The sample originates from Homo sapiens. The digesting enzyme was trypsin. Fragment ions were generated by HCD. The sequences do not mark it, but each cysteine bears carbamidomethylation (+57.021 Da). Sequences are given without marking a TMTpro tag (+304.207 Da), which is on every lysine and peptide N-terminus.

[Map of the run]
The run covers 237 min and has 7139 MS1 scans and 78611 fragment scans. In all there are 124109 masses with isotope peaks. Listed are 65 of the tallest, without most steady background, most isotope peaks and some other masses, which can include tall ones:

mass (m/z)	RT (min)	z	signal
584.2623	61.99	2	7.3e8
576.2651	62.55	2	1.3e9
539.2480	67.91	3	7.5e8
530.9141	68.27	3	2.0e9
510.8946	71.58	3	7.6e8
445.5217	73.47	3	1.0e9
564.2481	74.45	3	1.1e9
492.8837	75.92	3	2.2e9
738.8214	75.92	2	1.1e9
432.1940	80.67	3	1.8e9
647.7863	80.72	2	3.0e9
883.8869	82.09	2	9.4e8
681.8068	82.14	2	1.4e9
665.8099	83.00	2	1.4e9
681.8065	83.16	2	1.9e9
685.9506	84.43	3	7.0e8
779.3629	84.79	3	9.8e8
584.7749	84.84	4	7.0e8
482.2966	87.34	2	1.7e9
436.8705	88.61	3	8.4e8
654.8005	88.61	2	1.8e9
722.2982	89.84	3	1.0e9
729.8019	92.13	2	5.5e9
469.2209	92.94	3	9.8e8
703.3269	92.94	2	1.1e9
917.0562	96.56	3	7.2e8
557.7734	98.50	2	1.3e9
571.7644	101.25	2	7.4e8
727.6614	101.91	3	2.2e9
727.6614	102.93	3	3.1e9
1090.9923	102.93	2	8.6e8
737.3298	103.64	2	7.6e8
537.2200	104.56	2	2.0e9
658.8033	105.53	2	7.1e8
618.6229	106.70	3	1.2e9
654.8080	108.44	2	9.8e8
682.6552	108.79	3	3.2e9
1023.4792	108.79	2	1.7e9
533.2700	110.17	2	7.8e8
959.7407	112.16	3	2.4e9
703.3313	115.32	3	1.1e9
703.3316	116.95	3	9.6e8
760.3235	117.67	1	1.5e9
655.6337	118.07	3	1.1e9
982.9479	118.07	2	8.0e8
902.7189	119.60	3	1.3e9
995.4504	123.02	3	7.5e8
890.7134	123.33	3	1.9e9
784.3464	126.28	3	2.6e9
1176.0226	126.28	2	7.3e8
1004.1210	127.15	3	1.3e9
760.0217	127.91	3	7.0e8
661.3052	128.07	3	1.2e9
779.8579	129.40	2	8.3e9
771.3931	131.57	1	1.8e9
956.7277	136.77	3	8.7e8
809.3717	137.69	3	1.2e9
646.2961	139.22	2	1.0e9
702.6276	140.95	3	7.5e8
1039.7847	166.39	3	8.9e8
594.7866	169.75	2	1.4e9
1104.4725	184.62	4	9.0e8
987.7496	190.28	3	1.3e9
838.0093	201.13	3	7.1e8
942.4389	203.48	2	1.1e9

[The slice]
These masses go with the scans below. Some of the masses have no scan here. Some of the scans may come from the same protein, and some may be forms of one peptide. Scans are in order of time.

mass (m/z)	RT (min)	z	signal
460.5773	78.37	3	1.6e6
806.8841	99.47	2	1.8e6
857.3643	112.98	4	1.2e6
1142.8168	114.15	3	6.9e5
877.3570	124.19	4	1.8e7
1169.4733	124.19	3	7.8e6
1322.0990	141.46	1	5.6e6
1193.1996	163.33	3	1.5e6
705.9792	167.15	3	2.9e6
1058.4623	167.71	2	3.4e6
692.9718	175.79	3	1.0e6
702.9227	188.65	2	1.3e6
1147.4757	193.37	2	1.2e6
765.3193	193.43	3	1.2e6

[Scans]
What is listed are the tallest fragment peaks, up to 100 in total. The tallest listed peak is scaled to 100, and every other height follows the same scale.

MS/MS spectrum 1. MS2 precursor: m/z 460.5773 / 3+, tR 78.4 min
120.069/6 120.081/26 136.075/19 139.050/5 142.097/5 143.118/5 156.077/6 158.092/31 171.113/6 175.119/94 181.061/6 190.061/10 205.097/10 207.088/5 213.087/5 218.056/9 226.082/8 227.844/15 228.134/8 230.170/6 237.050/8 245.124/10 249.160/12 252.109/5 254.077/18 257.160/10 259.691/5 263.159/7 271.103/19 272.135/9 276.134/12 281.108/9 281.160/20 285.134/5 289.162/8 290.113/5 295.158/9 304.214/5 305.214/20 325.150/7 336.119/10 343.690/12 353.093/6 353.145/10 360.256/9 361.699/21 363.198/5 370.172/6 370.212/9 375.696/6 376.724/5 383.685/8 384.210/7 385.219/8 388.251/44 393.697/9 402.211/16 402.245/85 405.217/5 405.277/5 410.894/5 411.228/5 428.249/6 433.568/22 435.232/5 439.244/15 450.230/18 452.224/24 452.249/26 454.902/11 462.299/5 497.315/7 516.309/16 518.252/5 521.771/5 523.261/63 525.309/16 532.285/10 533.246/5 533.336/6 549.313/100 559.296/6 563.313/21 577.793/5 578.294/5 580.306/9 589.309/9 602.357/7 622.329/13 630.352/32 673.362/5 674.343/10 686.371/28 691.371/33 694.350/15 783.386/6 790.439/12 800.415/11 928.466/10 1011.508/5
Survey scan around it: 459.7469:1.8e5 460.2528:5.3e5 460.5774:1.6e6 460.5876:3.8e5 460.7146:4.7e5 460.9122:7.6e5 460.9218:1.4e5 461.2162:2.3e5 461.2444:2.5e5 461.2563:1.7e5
Assigned peaks:
ion	m/z
y1	175.119
y4	402.245
y5	549.313
y6	686.371
y6^2	343.690
y7	800.415
y8	928.466
b1	452.249
b2	580.306
b3	694.350
b6^2	518.252
y1-17	158.092
y2-17	257.160
y4-17	385.219
y5-17	532.285
y7-17	783.386
b2-64	516.309
b3-64	630.352
precursor-64^3	439.244
precursor-17^3	454.902
internal-GAV	228.134
internal-FGA	276.134
Imm-F	120.081
tag ion	305.214
Peptide call: M(+15.99)QNHFGAVR, almost certain
Protein: Nucleoporin p54 (NUP54, Q7Z3B4)
Probable second peptide in the scan: M(+15.99)HVQLSTSR [z=3] - y3 363.198, y4 450.230, y5 563.313, b2 589.309, y6 691.371, y7 790.439

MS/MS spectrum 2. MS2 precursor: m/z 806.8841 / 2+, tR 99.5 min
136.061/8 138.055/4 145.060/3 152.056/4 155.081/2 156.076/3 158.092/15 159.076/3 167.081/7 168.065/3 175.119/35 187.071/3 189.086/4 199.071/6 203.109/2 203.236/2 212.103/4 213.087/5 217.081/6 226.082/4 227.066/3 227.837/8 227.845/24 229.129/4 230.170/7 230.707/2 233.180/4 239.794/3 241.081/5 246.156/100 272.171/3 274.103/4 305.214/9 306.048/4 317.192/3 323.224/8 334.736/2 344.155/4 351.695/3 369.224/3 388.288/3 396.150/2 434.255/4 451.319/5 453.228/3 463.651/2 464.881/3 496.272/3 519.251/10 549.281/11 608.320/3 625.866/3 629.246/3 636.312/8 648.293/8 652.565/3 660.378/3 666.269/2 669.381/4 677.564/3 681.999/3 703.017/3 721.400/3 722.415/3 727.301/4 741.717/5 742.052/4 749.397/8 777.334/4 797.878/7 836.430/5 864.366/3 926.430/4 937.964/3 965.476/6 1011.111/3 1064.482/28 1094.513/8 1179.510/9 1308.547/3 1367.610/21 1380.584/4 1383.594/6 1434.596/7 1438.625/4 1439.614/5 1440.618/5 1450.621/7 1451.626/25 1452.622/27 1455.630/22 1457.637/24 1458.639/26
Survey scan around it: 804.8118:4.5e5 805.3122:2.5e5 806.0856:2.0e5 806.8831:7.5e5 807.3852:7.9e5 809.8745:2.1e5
Assigned peaks:
ion	m/z
y1	175.119
y2	246.156
y5	519.251
y6	648.293
y7	777.334
y8	864.366
y10	1064.482
y11	1179.510
b1	434.255
b2	549.281
b3	636.312
b4	749.397
b5	836.430
b6	965.476
b7	1094.513
b10	1367.610
y1-17	158.092
y2-17	229.129
y3-17	344.155
a3	608.320
a4	721.400
precursor-18^2	797.878
internal-SA	159.076
internal-AD	187.071
internal-SE-28	189.086
internal-SE-18	199.071
internal-SE	217.081
internal-SAD	274.103
tag ion	305.214
Peptide call: EDSLSEESADAR, almost certain
Protein: Serine/threonine-protein kinase RIO2 (RIOK2, Q9BVS4)

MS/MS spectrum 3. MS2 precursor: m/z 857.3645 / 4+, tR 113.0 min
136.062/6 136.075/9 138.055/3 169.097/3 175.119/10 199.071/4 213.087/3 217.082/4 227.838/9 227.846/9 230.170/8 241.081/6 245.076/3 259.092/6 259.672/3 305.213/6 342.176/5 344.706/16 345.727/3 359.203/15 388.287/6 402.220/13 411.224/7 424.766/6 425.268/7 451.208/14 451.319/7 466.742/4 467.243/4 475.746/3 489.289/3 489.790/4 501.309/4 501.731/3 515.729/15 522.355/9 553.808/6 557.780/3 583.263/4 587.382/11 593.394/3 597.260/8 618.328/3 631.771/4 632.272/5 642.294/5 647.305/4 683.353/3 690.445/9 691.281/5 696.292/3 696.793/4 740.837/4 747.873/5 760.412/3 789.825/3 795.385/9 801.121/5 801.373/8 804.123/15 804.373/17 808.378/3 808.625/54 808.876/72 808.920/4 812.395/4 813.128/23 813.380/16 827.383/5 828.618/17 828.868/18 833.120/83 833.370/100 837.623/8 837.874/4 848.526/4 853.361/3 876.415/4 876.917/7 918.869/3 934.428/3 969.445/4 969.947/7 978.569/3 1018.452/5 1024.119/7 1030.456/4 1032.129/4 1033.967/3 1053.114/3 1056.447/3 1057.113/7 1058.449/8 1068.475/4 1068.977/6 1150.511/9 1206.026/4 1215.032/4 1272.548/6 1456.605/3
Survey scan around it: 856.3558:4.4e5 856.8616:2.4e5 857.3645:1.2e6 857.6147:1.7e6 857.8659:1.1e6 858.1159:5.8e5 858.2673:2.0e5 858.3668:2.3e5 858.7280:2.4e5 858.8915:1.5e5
Assigned peaks:
ion	m/z
y1	175.119
y3	359.203
y5	848.526
y5^2	424.766
y6^2	489.289
y7^2	553.808
y8^2	618.328
y12^2	876.415
y14^2	969.445
y15^2	1033.967
b2^2	259.672
b5^2	451.208
b6	1030.456
b6^2	515.729
b7^2	597.260
y3-17	342.176
y16-98^2	1068.475
b2-17	501.309
b4-98^2	344.706
b5-98^2	402.220
b6-98^2	466.742
b8-98^2	631.771
b9-98^2	696.292
Imm-Y	136.075
tag ion	305.213
b6-98^2 13C	467.243
y6^2 13C	489.790
b8-98^2 13C	632.272
b9-98^2 13C	696.793
y12^2 13C	876.917
y14^2 13C	969.947
y16-98^2 13C	1068.977
Peptide call: GRS(+79.97)TDEYS(+79.97)EADEEEEEEEGKPSR, about even; alternatively GRST(+79.97)DEYS(+79.97)EADEEEEEEEGKPSR, about even
Protein: Remodeling and spacing factor 1 (RSF1, Q96T23)

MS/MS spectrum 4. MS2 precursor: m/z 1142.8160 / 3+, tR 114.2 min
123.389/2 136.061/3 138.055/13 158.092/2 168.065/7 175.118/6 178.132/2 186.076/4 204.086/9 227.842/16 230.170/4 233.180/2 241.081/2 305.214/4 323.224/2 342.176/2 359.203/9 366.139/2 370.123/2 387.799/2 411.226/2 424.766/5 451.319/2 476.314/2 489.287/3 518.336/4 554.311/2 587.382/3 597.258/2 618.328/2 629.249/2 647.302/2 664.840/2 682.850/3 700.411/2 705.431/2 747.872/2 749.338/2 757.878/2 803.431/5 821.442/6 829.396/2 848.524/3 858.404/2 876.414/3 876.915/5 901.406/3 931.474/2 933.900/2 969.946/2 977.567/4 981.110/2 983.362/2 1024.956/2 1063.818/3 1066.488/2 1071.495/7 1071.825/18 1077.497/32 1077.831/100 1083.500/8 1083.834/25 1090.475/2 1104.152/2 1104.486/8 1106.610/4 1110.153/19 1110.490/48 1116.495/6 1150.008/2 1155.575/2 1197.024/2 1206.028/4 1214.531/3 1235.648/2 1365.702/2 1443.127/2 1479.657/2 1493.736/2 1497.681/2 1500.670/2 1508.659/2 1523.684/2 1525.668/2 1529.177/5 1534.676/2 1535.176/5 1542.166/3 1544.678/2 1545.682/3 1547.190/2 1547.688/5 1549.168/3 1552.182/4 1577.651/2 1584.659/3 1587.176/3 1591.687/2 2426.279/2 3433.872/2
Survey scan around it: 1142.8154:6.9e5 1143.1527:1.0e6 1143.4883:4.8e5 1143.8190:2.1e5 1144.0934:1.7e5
Assigned peaks:
ion	m/z
y1	175.118
y3	359.203
y5	848.524
y5^2	424.766
y6	977.567
y6^2	489.287
y7	1106.610
y8	1235.648
y8^2	618.328
y9^2	682.850
y10	1493.736
y12^2	876.414
b2	518.336
b5	901.406
b7^2	597.258
y1-17	158.092
y3-17	342.176
y15-18^2	1024.956
y17-98^2	1150.008
y18-98^2	1214.531
b5-98	803.431
b11-98	1577.651
precursor-98^3	1110.153
tag ion	305.214
y12^2 13C	876.915
precursor-98^3 13C	1110.490
Peptide call: GRS(+79.97)TDEYS(+79.97)EADEEEEEEEGKPSR, about even; alternatively GRSTDEY(+79.97)S(+79.97)EADEEEEEEEGKPSR, less likely; alternatively GRST(+79.97)DEYS(+79.97)EADEEEEEEEGKPSR, less likely
Protein: Remodeling and spacing factor 1 (RSF1, Q96T23)

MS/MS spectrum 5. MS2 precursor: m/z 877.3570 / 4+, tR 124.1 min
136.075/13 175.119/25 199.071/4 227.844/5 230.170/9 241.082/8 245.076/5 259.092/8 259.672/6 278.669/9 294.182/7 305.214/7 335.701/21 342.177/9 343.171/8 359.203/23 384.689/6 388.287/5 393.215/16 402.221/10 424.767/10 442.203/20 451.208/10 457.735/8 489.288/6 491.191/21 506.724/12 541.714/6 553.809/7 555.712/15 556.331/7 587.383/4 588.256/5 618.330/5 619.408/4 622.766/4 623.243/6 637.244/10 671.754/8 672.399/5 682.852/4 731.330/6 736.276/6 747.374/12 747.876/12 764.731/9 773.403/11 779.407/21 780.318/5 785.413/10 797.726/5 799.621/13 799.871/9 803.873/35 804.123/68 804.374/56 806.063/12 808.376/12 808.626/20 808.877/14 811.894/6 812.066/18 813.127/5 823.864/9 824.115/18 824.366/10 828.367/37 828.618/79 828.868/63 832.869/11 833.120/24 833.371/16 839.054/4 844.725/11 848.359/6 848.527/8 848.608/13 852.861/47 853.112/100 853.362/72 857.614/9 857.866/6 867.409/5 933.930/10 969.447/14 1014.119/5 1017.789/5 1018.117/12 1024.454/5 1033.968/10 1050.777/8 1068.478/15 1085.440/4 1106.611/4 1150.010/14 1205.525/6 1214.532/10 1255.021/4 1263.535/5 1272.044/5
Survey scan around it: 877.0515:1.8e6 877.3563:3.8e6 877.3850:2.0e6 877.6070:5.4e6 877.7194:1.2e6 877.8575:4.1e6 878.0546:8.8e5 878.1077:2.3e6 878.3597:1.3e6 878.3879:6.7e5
Assigned peaks:
ion	m/z
y1	175.119
y3	359.203
y5	848.527
y5^2	424.767
y6^2	489.288
y7	1106.611
y7^2	553.809
y8^2	618.330
y9^2	682.852
y10^2	747.374
y11^2	811.894
y13^2	933.930
y14^2	969.447
y15^2	1033.968
b2^2	259.672
b3^2	343.171
b5^2	491.191
b6^2	555.712
b7^2	637.244
y3-17	342.177
y12-18^2	867.409
y16-98^2	1068.478
y17-98^2	1150.010
y18-98^2	1214.532
y19-98^2	1272.044
b3-98^2	294.182
b4-98^2	384.689
b5-98^2	442.203
b6-98^2	506.724
b7-98^2	588.256
b8-98^2	671.754
b9-98^2	736.276
precursor-98^4	852.861
internal-GKP	587.383
Imm-Y	136.075
tag ion	305.214
y10^2 13C	747.876
precursor-98^4 13C	853.112
precursor-98^4 13C2	853.362
Peptide call: GRS(+79.97)T(+79.97)DEYS(+79.97)EADEEEEEEEGKPSR, almost certain
Protein: Remodeling and spacing factor 1 (RSF1, Q96T23)

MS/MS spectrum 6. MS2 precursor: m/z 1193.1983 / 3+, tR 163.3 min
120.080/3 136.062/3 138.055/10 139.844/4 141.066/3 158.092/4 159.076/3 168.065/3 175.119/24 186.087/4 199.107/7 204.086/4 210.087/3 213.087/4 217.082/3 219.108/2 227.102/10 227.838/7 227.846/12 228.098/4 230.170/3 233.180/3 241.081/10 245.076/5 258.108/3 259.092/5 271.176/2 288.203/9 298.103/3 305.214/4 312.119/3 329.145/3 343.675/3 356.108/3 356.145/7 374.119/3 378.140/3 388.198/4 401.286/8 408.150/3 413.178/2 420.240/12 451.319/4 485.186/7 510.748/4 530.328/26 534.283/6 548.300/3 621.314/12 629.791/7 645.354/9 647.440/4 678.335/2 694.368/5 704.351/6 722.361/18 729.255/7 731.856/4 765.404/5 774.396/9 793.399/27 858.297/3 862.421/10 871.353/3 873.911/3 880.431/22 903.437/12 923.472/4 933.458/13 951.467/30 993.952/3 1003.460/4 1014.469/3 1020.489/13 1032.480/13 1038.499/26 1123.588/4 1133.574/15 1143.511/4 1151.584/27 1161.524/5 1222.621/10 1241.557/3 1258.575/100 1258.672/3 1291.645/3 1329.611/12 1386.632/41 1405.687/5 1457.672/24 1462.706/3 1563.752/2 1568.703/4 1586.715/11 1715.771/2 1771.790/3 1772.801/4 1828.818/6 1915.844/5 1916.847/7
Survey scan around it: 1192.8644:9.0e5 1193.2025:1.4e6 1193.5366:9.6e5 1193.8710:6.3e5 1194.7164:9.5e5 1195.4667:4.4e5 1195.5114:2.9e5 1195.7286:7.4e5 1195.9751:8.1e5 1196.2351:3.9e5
Assigned peaks:
ion	m/z
y1	175.119
y2	288.203
y3	401.286
y4	530.328
y5	645.354
y6	774.396
y7	903.437
y8	1032.480
y9	1161.524
y10	1258.575
y10^2	629.791
y11	1329.611
y12	1386.632
y13	1457.672
y14	1586.715
y16	1771.790
y17	1828.818
y18	1915.844
b1	420.240
b2	534.283
b3	621.314
b4	722.361
b5	793.399
b6	880.431
b7	951.467
b8	1038.499
b9	1151.584
b10	1222.621
y1-17	158.092
y2-17	271.176
y8-18	1014.469
y9-18	1143.511
y10-17	1241.557
y14-18	1568.703
b4-18	704.351
b6-18	862.421
b7-18	933.458
b8-18	1020.489
b9-18	1133.574
b11-98	1291.645
b12-98	1405.687
b13-98	1462.706
b14-98	1563.752
a4	694.368
a5	765.404
a7	923.472
a9	1123.588
internal-AS-18	141.066
internal-AS	159.076
internal-GQ	186.087
internal-PE-28	199.107
internal-ED-28	217.082
internal-PE	227.102
internal-EE-18	241.081
internal-ED	245.076
internal-QE	258.108
internal-EE	259.092
internal-QEA	329.145
internal-EED-18	356.108
internal-PEE	356.145
internal-EED	374.119
internal-PEEE	485.186
internal-PEEEED	729.255
tag ion	305.214
y16 13C	1772.801
y18 13C	1916.847
Peptide call: DNSTASASLAS(+79.97)NGTSGGQEAGAPEEEEDELLR isolated at M+1, highly likely
Protein: Remodeling and spacing factor 1 (RSF1, Q96T23)

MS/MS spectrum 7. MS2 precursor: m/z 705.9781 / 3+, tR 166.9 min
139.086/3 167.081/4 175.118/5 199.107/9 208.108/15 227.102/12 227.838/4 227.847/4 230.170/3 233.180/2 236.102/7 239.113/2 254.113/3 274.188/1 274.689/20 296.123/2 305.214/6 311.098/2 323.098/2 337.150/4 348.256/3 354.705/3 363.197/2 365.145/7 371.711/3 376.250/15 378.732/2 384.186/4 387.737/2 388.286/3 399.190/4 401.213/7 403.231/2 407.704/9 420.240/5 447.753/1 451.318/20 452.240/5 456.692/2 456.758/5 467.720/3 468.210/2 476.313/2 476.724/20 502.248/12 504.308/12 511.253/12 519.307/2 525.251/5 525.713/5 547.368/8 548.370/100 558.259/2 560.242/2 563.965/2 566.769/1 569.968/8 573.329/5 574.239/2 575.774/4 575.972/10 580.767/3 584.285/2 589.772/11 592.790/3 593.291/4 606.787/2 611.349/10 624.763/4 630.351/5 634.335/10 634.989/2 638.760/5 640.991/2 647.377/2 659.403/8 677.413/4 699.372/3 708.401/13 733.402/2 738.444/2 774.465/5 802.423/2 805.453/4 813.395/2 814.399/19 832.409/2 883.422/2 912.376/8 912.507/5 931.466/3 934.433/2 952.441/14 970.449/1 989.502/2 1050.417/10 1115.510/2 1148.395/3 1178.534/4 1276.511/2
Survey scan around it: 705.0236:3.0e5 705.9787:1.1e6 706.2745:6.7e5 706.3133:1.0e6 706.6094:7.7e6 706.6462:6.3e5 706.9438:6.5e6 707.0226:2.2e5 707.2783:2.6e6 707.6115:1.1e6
Assigned peaks:
ion	m/z
y1	175.118
y3	401.213
y5	611.349
y6	708.401
y6^2	354.705
y7	805.453
y7^2	403.231
b1	420.240
b2	519.307
b3	634.335
b4	733.402
y3-17	384.186
y9-98	989.502
b5-98	802.423
b6-98	931.466
tag ion	305.214
Peptide call: DVDVS(+79.97)EDS(+79.97)PPPLPER, highly likely
Protein: Tyrosine-protein phosphatase non-receptor type 12 (PTPN12, Q05209)

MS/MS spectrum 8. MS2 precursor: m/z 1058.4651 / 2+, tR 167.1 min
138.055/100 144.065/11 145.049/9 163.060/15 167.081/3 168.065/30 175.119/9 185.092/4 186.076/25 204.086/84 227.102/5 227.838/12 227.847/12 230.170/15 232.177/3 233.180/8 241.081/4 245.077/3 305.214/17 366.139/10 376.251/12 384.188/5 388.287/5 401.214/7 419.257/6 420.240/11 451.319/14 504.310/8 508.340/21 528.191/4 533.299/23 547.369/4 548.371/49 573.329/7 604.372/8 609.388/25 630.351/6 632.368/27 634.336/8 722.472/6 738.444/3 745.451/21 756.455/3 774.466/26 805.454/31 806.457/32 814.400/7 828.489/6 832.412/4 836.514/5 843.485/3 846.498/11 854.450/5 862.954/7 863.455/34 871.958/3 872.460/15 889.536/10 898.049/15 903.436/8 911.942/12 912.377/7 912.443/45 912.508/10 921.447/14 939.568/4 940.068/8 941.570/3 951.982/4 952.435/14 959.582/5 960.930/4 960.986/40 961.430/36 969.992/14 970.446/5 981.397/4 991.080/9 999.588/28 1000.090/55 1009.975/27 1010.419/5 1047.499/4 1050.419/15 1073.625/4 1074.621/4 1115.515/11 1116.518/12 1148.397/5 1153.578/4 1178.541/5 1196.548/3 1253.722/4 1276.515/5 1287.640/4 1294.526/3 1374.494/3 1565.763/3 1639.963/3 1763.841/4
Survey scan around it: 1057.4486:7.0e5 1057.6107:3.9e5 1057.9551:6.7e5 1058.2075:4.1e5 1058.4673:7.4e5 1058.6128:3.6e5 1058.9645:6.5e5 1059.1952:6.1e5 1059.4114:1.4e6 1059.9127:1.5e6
Same neutral mass as scan 7, at another charge and at about the same time. Shared peaks include scan 7's b1, b3, y1, y3 and y7.
Assigned peaks:
ion	m/z
y1	175.119
y3	401.214
y7	805.454
b1	420.240
b3	634.336
y3-17	384.188
tag ion	305.214
y7 13C	806.457
Peptide call: DVDVS(+79.97)EDS(+79.97)PPPLPER, highly likely
Protein: Tyrosine-protein phosphatase non-receptor type 12 (PTPN12, Q05209)

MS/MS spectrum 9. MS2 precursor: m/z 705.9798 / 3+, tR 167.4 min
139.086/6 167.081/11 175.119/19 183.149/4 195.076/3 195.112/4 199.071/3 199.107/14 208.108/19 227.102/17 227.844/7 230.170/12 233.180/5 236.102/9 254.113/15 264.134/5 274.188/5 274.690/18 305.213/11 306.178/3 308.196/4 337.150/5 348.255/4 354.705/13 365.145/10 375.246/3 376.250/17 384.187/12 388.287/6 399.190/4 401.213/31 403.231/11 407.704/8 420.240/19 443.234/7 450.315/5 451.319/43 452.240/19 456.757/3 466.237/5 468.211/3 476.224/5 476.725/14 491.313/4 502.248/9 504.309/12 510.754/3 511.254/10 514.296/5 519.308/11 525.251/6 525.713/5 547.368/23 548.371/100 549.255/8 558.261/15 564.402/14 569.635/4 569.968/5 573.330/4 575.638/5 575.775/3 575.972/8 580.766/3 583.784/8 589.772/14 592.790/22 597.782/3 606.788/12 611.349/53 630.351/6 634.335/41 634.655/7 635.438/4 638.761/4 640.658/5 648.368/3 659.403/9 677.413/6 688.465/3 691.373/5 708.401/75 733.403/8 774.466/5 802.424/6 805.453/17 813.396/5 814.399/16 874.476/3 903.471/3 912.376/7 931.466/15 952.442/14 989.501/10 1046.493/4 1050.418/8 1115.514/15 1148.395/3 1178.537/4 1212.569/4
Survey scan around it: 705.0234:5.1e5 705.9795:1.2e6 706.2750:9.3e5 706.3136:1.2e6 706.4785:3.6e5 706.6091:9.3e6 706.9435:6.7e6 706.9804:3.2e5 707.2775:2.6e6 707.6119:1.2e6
The same neutral mass as scan 8, at another charge and at about the same time. The peaks in common include that scan's b1, b3, y1, y3 and y7.
Assigned peaks:
ion	m/z
y1	175.119
y3	401.213
y4	514.296
y5	611.349
y5^2	306.178
y6	708.401
y6^2	354.705
y7	805.453
y7^2	403.231
b1	420.240
b2	519.308
b3	634.335
b4	733.403
y3-17	384.187
y6-17	691.373
y8-98	874.476
y9-98	989.501
b5-98	802.424
b6-98	931.466
b7-98	1046.493
a2	491.313
internal-PPL	308.196
tag ion	305.213
Peptide call: DVDVS(+79.97)EDS(+79.97)PPPLPER, almost certain
Protein: Tyrosine-protein phosphatase non-receptor type 12 (PTPN12, Q05209)

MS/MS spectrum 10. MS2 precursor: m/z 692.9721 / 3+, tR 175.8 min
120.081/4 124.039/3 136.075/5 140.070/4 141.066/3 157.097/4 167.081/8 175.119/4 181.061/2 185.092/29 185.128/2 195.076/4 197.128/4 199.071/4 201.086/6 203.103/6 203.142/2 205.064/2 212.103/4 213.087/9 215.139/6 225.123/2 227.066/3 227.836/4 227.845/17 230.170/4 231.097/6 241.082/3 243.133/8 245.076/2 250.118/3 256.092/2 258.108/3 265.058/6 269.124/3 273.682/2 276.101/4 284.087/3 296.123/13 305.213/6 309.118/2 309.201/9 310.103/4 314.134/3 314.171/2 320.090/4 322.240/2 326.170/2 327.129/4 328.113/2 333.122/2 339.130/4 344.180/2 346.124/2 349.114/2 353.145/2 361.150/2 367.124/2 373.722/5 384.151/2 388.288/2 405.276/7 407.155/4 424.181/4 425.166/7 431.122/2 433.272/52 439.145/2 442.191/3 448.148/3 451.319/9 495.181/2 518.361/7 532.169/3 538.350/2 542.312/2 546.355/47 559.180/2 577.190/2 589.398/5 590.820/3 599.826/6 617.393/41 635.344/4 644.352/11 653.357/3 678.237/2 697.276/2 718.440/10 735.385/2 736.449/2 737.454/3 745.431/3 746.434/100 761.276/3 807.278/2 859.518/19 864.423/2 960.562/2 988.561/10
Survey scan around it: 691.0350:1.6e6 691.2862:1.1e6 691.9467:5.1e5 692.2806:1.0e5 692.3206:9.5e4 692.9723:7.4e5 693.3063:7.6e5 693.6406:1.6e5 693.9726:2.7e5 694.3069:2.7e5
Assigned peaks:
ion	m/z
b1	433.272
b2	546.355
b3	617.393
b4	746.434
b5	859.518
b6	988.561
y2-98	185.092
y2-18	265.058
y3-98	314.134
y4-98	442.191
y7-98	761.276
a1	405.276
a2	518.361
a3	589.398
a4	718.440
a6	960.562
internal-LA	185.128
internal-AE	201.086
internal-ET-28	203.103
internal-GM(+15.99)	205.064
internal-ET-18	213.087
internal-EL-28	215.139
internal-EL-18	225.123
internal-ED-18	227.066
internal-ET	231.097
internal-EL	243.133
internal-ED	245.076
internal-QE	258.108
internal-M(+15.99)Q	276.101
internal-LAE	314.171
internal-DGM(+15.99)	320.090
internal-LET-18	326.170
internal-TED-18	328.113
internal-GM(+15.99)Q	333.122
internal-LET	344.180
internal-TED	346.124
internal-DGM(+15.99)Q	448.148
tag ion	305.213
Peptide call: QLAELETEDGM(+15.99)QES(+79.97)P, highly likely; alternatively QLAELET(+79.97)EDGM(+15.99)QESP, less likely
Protein: Myotubularin-related protein 9 (MTMR9, Q96QG7)

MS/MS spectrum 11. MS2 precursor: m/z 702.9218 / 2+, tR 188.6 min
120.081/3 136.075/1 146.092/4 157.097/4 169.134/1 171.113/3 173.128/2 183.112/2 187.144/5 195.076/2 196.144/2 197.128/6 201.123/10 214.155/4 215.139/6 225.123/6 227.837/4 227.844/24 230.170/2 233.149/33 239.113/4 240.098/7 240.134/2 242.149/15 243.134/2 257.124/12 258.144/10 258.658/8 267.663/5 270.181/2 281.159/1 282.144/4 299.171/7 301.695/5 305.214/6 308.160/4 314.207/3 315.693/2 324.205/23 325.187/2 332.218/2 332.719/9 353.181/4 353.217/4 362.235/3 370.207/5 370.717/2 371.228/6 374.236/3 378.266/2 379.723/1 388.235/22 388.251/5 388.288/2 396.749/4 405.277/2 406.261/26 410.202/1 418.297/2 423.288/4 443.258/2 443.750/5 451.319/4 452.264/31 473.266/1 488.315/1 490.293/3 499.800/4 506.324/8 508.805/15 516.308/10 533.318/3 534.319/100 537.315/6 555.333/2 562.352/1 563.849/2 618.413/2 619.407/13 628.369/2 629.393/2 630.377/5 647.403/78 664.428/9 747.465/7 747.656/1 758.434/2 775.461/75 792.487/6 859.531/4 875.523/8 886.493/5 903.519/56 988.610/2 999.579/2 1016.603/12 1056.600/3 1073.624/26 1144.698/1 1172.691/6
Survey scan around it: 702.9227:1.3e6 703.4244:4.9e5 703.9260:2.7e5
Assigned peaks:
ion	m/z
y2	233.149
y3	332.218
y6	630.377
y7	758.434
y9	999.579
b1	406.261
b2	534.319
b3	647.403
b4	775.461
b5	903.519
b6	1016.603
b7	1073.624
b8	1172.691
y2-18	215.139
y3-18	314.207
y4-18	371.228
b2-18	516.308
b3-18	629.393
b5-17	886.493
b7-17	1056.600
a1	378.266
a2	506.324
a3	619.407
a4	747.465
a5	875.523
a6	988.610
a8	1144.698
internal-GV	157.097
internal-LG	171.113
internal-VT-28	173.128
internal-VT-18	183.112
internal-VT	201.123
internal-QL-28	214.155
internal-GVT-18	240.134
internal-QL	242.149
internal-QQ	257.124
internal-GVT	258.144
internal-LGV	270.181
internal-QLG	299.171
internal-QLQ	370.207
tag ion	305.214
Peptide call: TQLQQLGVTL, almost certain
Protein: Nucleoporin p54 (NUP54, Q7Z3B4)

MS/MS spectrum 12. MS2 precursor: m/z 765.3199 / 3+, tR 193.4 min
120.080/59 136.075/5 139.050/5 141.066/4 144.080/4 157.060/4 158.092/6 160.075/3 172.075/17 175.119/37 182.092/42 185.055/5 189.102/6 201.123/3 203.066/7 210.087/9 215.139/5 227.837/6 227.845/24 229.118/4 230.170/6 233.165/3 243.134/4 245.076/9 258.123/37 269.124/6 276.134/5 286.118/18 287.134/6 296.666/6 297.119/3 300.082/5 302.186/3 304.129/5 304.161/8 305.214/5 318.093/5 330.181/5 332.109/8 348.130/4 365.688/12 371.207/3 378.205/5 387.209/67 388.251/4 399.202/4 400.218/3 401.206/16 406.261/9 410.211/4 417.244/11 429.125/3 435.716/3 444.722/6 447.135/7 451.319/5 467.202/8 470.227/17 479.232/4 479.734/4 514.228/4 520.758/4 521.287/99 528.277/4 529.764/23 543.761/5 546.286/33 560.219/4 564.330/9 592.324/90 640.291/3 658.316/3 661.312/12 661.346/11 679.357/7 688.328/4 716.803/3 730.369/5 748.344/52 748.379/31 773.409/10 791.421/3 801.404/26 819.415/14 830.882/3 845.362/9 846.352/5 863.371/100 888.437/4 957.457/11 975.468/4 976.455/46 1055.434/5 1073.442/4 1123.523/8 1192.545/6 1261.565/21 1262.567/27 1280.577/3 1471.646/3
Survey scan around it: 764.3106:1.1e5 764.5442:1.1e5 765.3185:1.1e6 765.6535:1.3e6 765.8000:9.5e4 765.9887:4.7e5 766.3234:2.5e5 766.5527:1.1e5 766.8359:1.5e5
Assigned peaks:
ion	m/z
y1	175.119
y2	304.161
y3	417.244
y4	546.286
y5	661.312
y6	748.344
y7	863.371
y8	976.455
y9	1123.523
b1	406.261
b2	521.287
b3	592.324
b4	679.357
b5	846.352
y1-17	158.092
y2-17	287.134
y3-17	400.218
y4-18	528.277
y7-18	845.362
y10-98	1192.545
y11-98^2	640.291
b4-18	661.346
b5-98	748.379
b6-98	819.415
b8-98	1073.442
a3	564.330
internal-DS-18	185.055
internal-LD-28	201.123
internal-DS	203.066
internal-EL-28	215.139
internal-LD	229.118
internal-EL	243.134
internal-DE	245.076
internal-DSD-18	300.082
internal-DSD	318.093
internal-SDE	332.109
internal-DSDE	447.135
Imm-F	120.080
tag ion	305.214
Peptide call: TDASS(+79.97)ASS(+79.97)FLDSDELER, more likely than not; alternatively TDASS(+79.97)AS(+79.97)SFLDSDELER, less likely
Protein: RNA-binding protein 39 (RBM39, Q14498)

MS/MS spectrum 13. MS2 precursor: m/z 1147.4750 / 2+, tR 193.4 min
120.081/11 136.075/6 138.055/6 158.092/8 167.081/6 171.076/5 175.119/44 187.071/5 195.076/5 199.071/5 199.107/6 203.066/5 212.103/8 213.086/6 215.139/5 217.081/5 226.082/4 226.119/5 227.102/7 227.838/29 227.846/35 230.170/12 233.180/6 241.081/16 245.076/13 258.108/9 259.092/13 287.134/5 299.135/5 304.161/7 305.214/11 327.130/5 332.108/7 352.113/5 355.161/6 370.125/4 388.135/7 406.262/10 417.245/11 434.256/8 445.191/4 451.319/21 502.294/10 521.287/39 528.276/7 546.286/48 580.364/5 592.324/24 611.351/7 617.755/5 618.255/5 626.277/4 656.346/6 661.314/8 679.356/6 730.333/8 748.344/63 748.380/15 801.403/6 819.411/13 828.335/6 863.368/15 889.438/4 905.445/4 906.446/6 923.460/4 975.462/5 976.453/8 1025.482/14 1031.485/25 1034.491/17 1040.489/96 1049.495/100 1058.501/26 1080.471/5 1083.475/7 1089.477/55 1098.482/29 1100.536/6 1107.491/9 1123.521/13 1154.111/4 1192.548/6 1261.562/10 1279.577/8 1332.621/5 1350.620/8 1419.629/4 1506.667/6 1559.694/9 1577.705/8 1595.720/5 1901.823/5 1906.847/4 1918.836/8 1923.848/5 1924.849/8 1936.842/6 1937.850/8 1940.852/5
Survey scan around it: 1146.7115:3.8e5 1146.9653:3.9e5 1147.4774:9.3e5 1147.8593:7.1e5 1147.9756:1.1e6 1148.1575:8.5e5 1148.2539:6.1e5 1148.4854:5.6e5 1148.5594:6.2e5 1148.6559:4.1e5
Assigned peaks:
ion	m/z
y1	175.119
y2	304.161
y3	417.245
y4	546.286
y5	661.314
y6	748.344
y7	863.368
y8	976.453
y9	1123.521
b1	406.262
b2	521.287
b3	592.324
b4	679.356
y1-17	158.092
y2-17	287.134
y4-18	528.276
y6-18	730.333
y10-98	1192.548
y11-98	1279.577
y12-98	1350.620
b5-98	748.380
b5-18	828.335
b6-98	819.411
b7-98	906.446
precursor-98^2	1098.482
internal-SDE	332.108
internal-SDEL	445.191
Imm-F	120.081
tag ion	305.214
Peptide call: TDASS(+79.97)ASS(+79.97)FLDSDELER, highly likely
Protein: RNA-binding protein 39 (RBM39, Q14498)

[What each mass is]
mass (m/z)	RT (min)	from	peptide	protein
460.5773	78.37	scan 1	M(+15.99)QNHFGAVR	NUP54
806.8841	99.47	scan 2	EDSLSEESADAR	RIOK2
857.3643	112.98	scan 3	GRS(+79.97)TDEYS(+79.97)EADEEEEEEEGKPSR (site uncertain)	RSF1
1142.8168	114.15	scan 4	GRS(+79.97)TDEYS(+79.97)EADEEEEEEEGKPSR (site uncertain)	RSF1
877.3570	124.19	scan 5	GRS(+79.97)T(+79.97)DEYS(+79.97)EADEEEEEEEGKPSR	RSF1
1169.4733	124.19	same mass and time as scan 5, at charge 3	GRS(+79.97)T(+79.97)DEYS(+79.97)EADEEEEEEEGKPSR	RSF1
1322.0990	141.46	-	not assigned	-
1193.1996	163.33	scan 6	DNSTASASLAS(+79.97)NGTSGGQEAGAPEEEEDELLR isolated at M+1	RSF1
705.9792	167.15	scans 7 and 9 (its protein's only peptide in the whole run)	DVDVS(+79.97)EDS(+79.97)PPPLPER	PTPN12 (rests on one peptide)
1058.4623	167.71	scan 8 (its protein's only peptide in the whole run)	DVDVS(+79.97)EDS(+79.97)PPPLPER	PTPN12 (rests on one peptide)
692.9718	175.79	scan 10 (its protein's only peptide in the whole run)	QLAELETEDGM(+15.99)QES(+79.97)P (site uncertain)	MTMR9 (rests on one peptide)
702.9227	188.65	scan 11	TQLQQLGVTL	NUP54
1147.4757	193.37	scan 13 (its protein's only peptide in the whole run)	TDASS(+79.97)ASS(+79.97)FLDSDELER	RBM39 (rests on one peptide)
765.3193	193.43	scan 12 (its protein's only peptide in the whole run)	TDASS(+79.97)ASS(+79.97)FLDSDELER (site uncertain)	RBM39 (rests on one peptide)

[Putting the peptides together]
- Scans 1 and 11: 2 peptides of Nucleoporin p54 (NUP54, Q7Z3B4). These scans cover residues 272-281 and 440-448 of its 507 residues.
- Scans 3, 4, 5 and 6: 2 peptides of Remodeling and spacing factor 1 (RSF1, Q96T23). These scans cover residues 1275-1297 and 1396-1427 of its 1441 residues.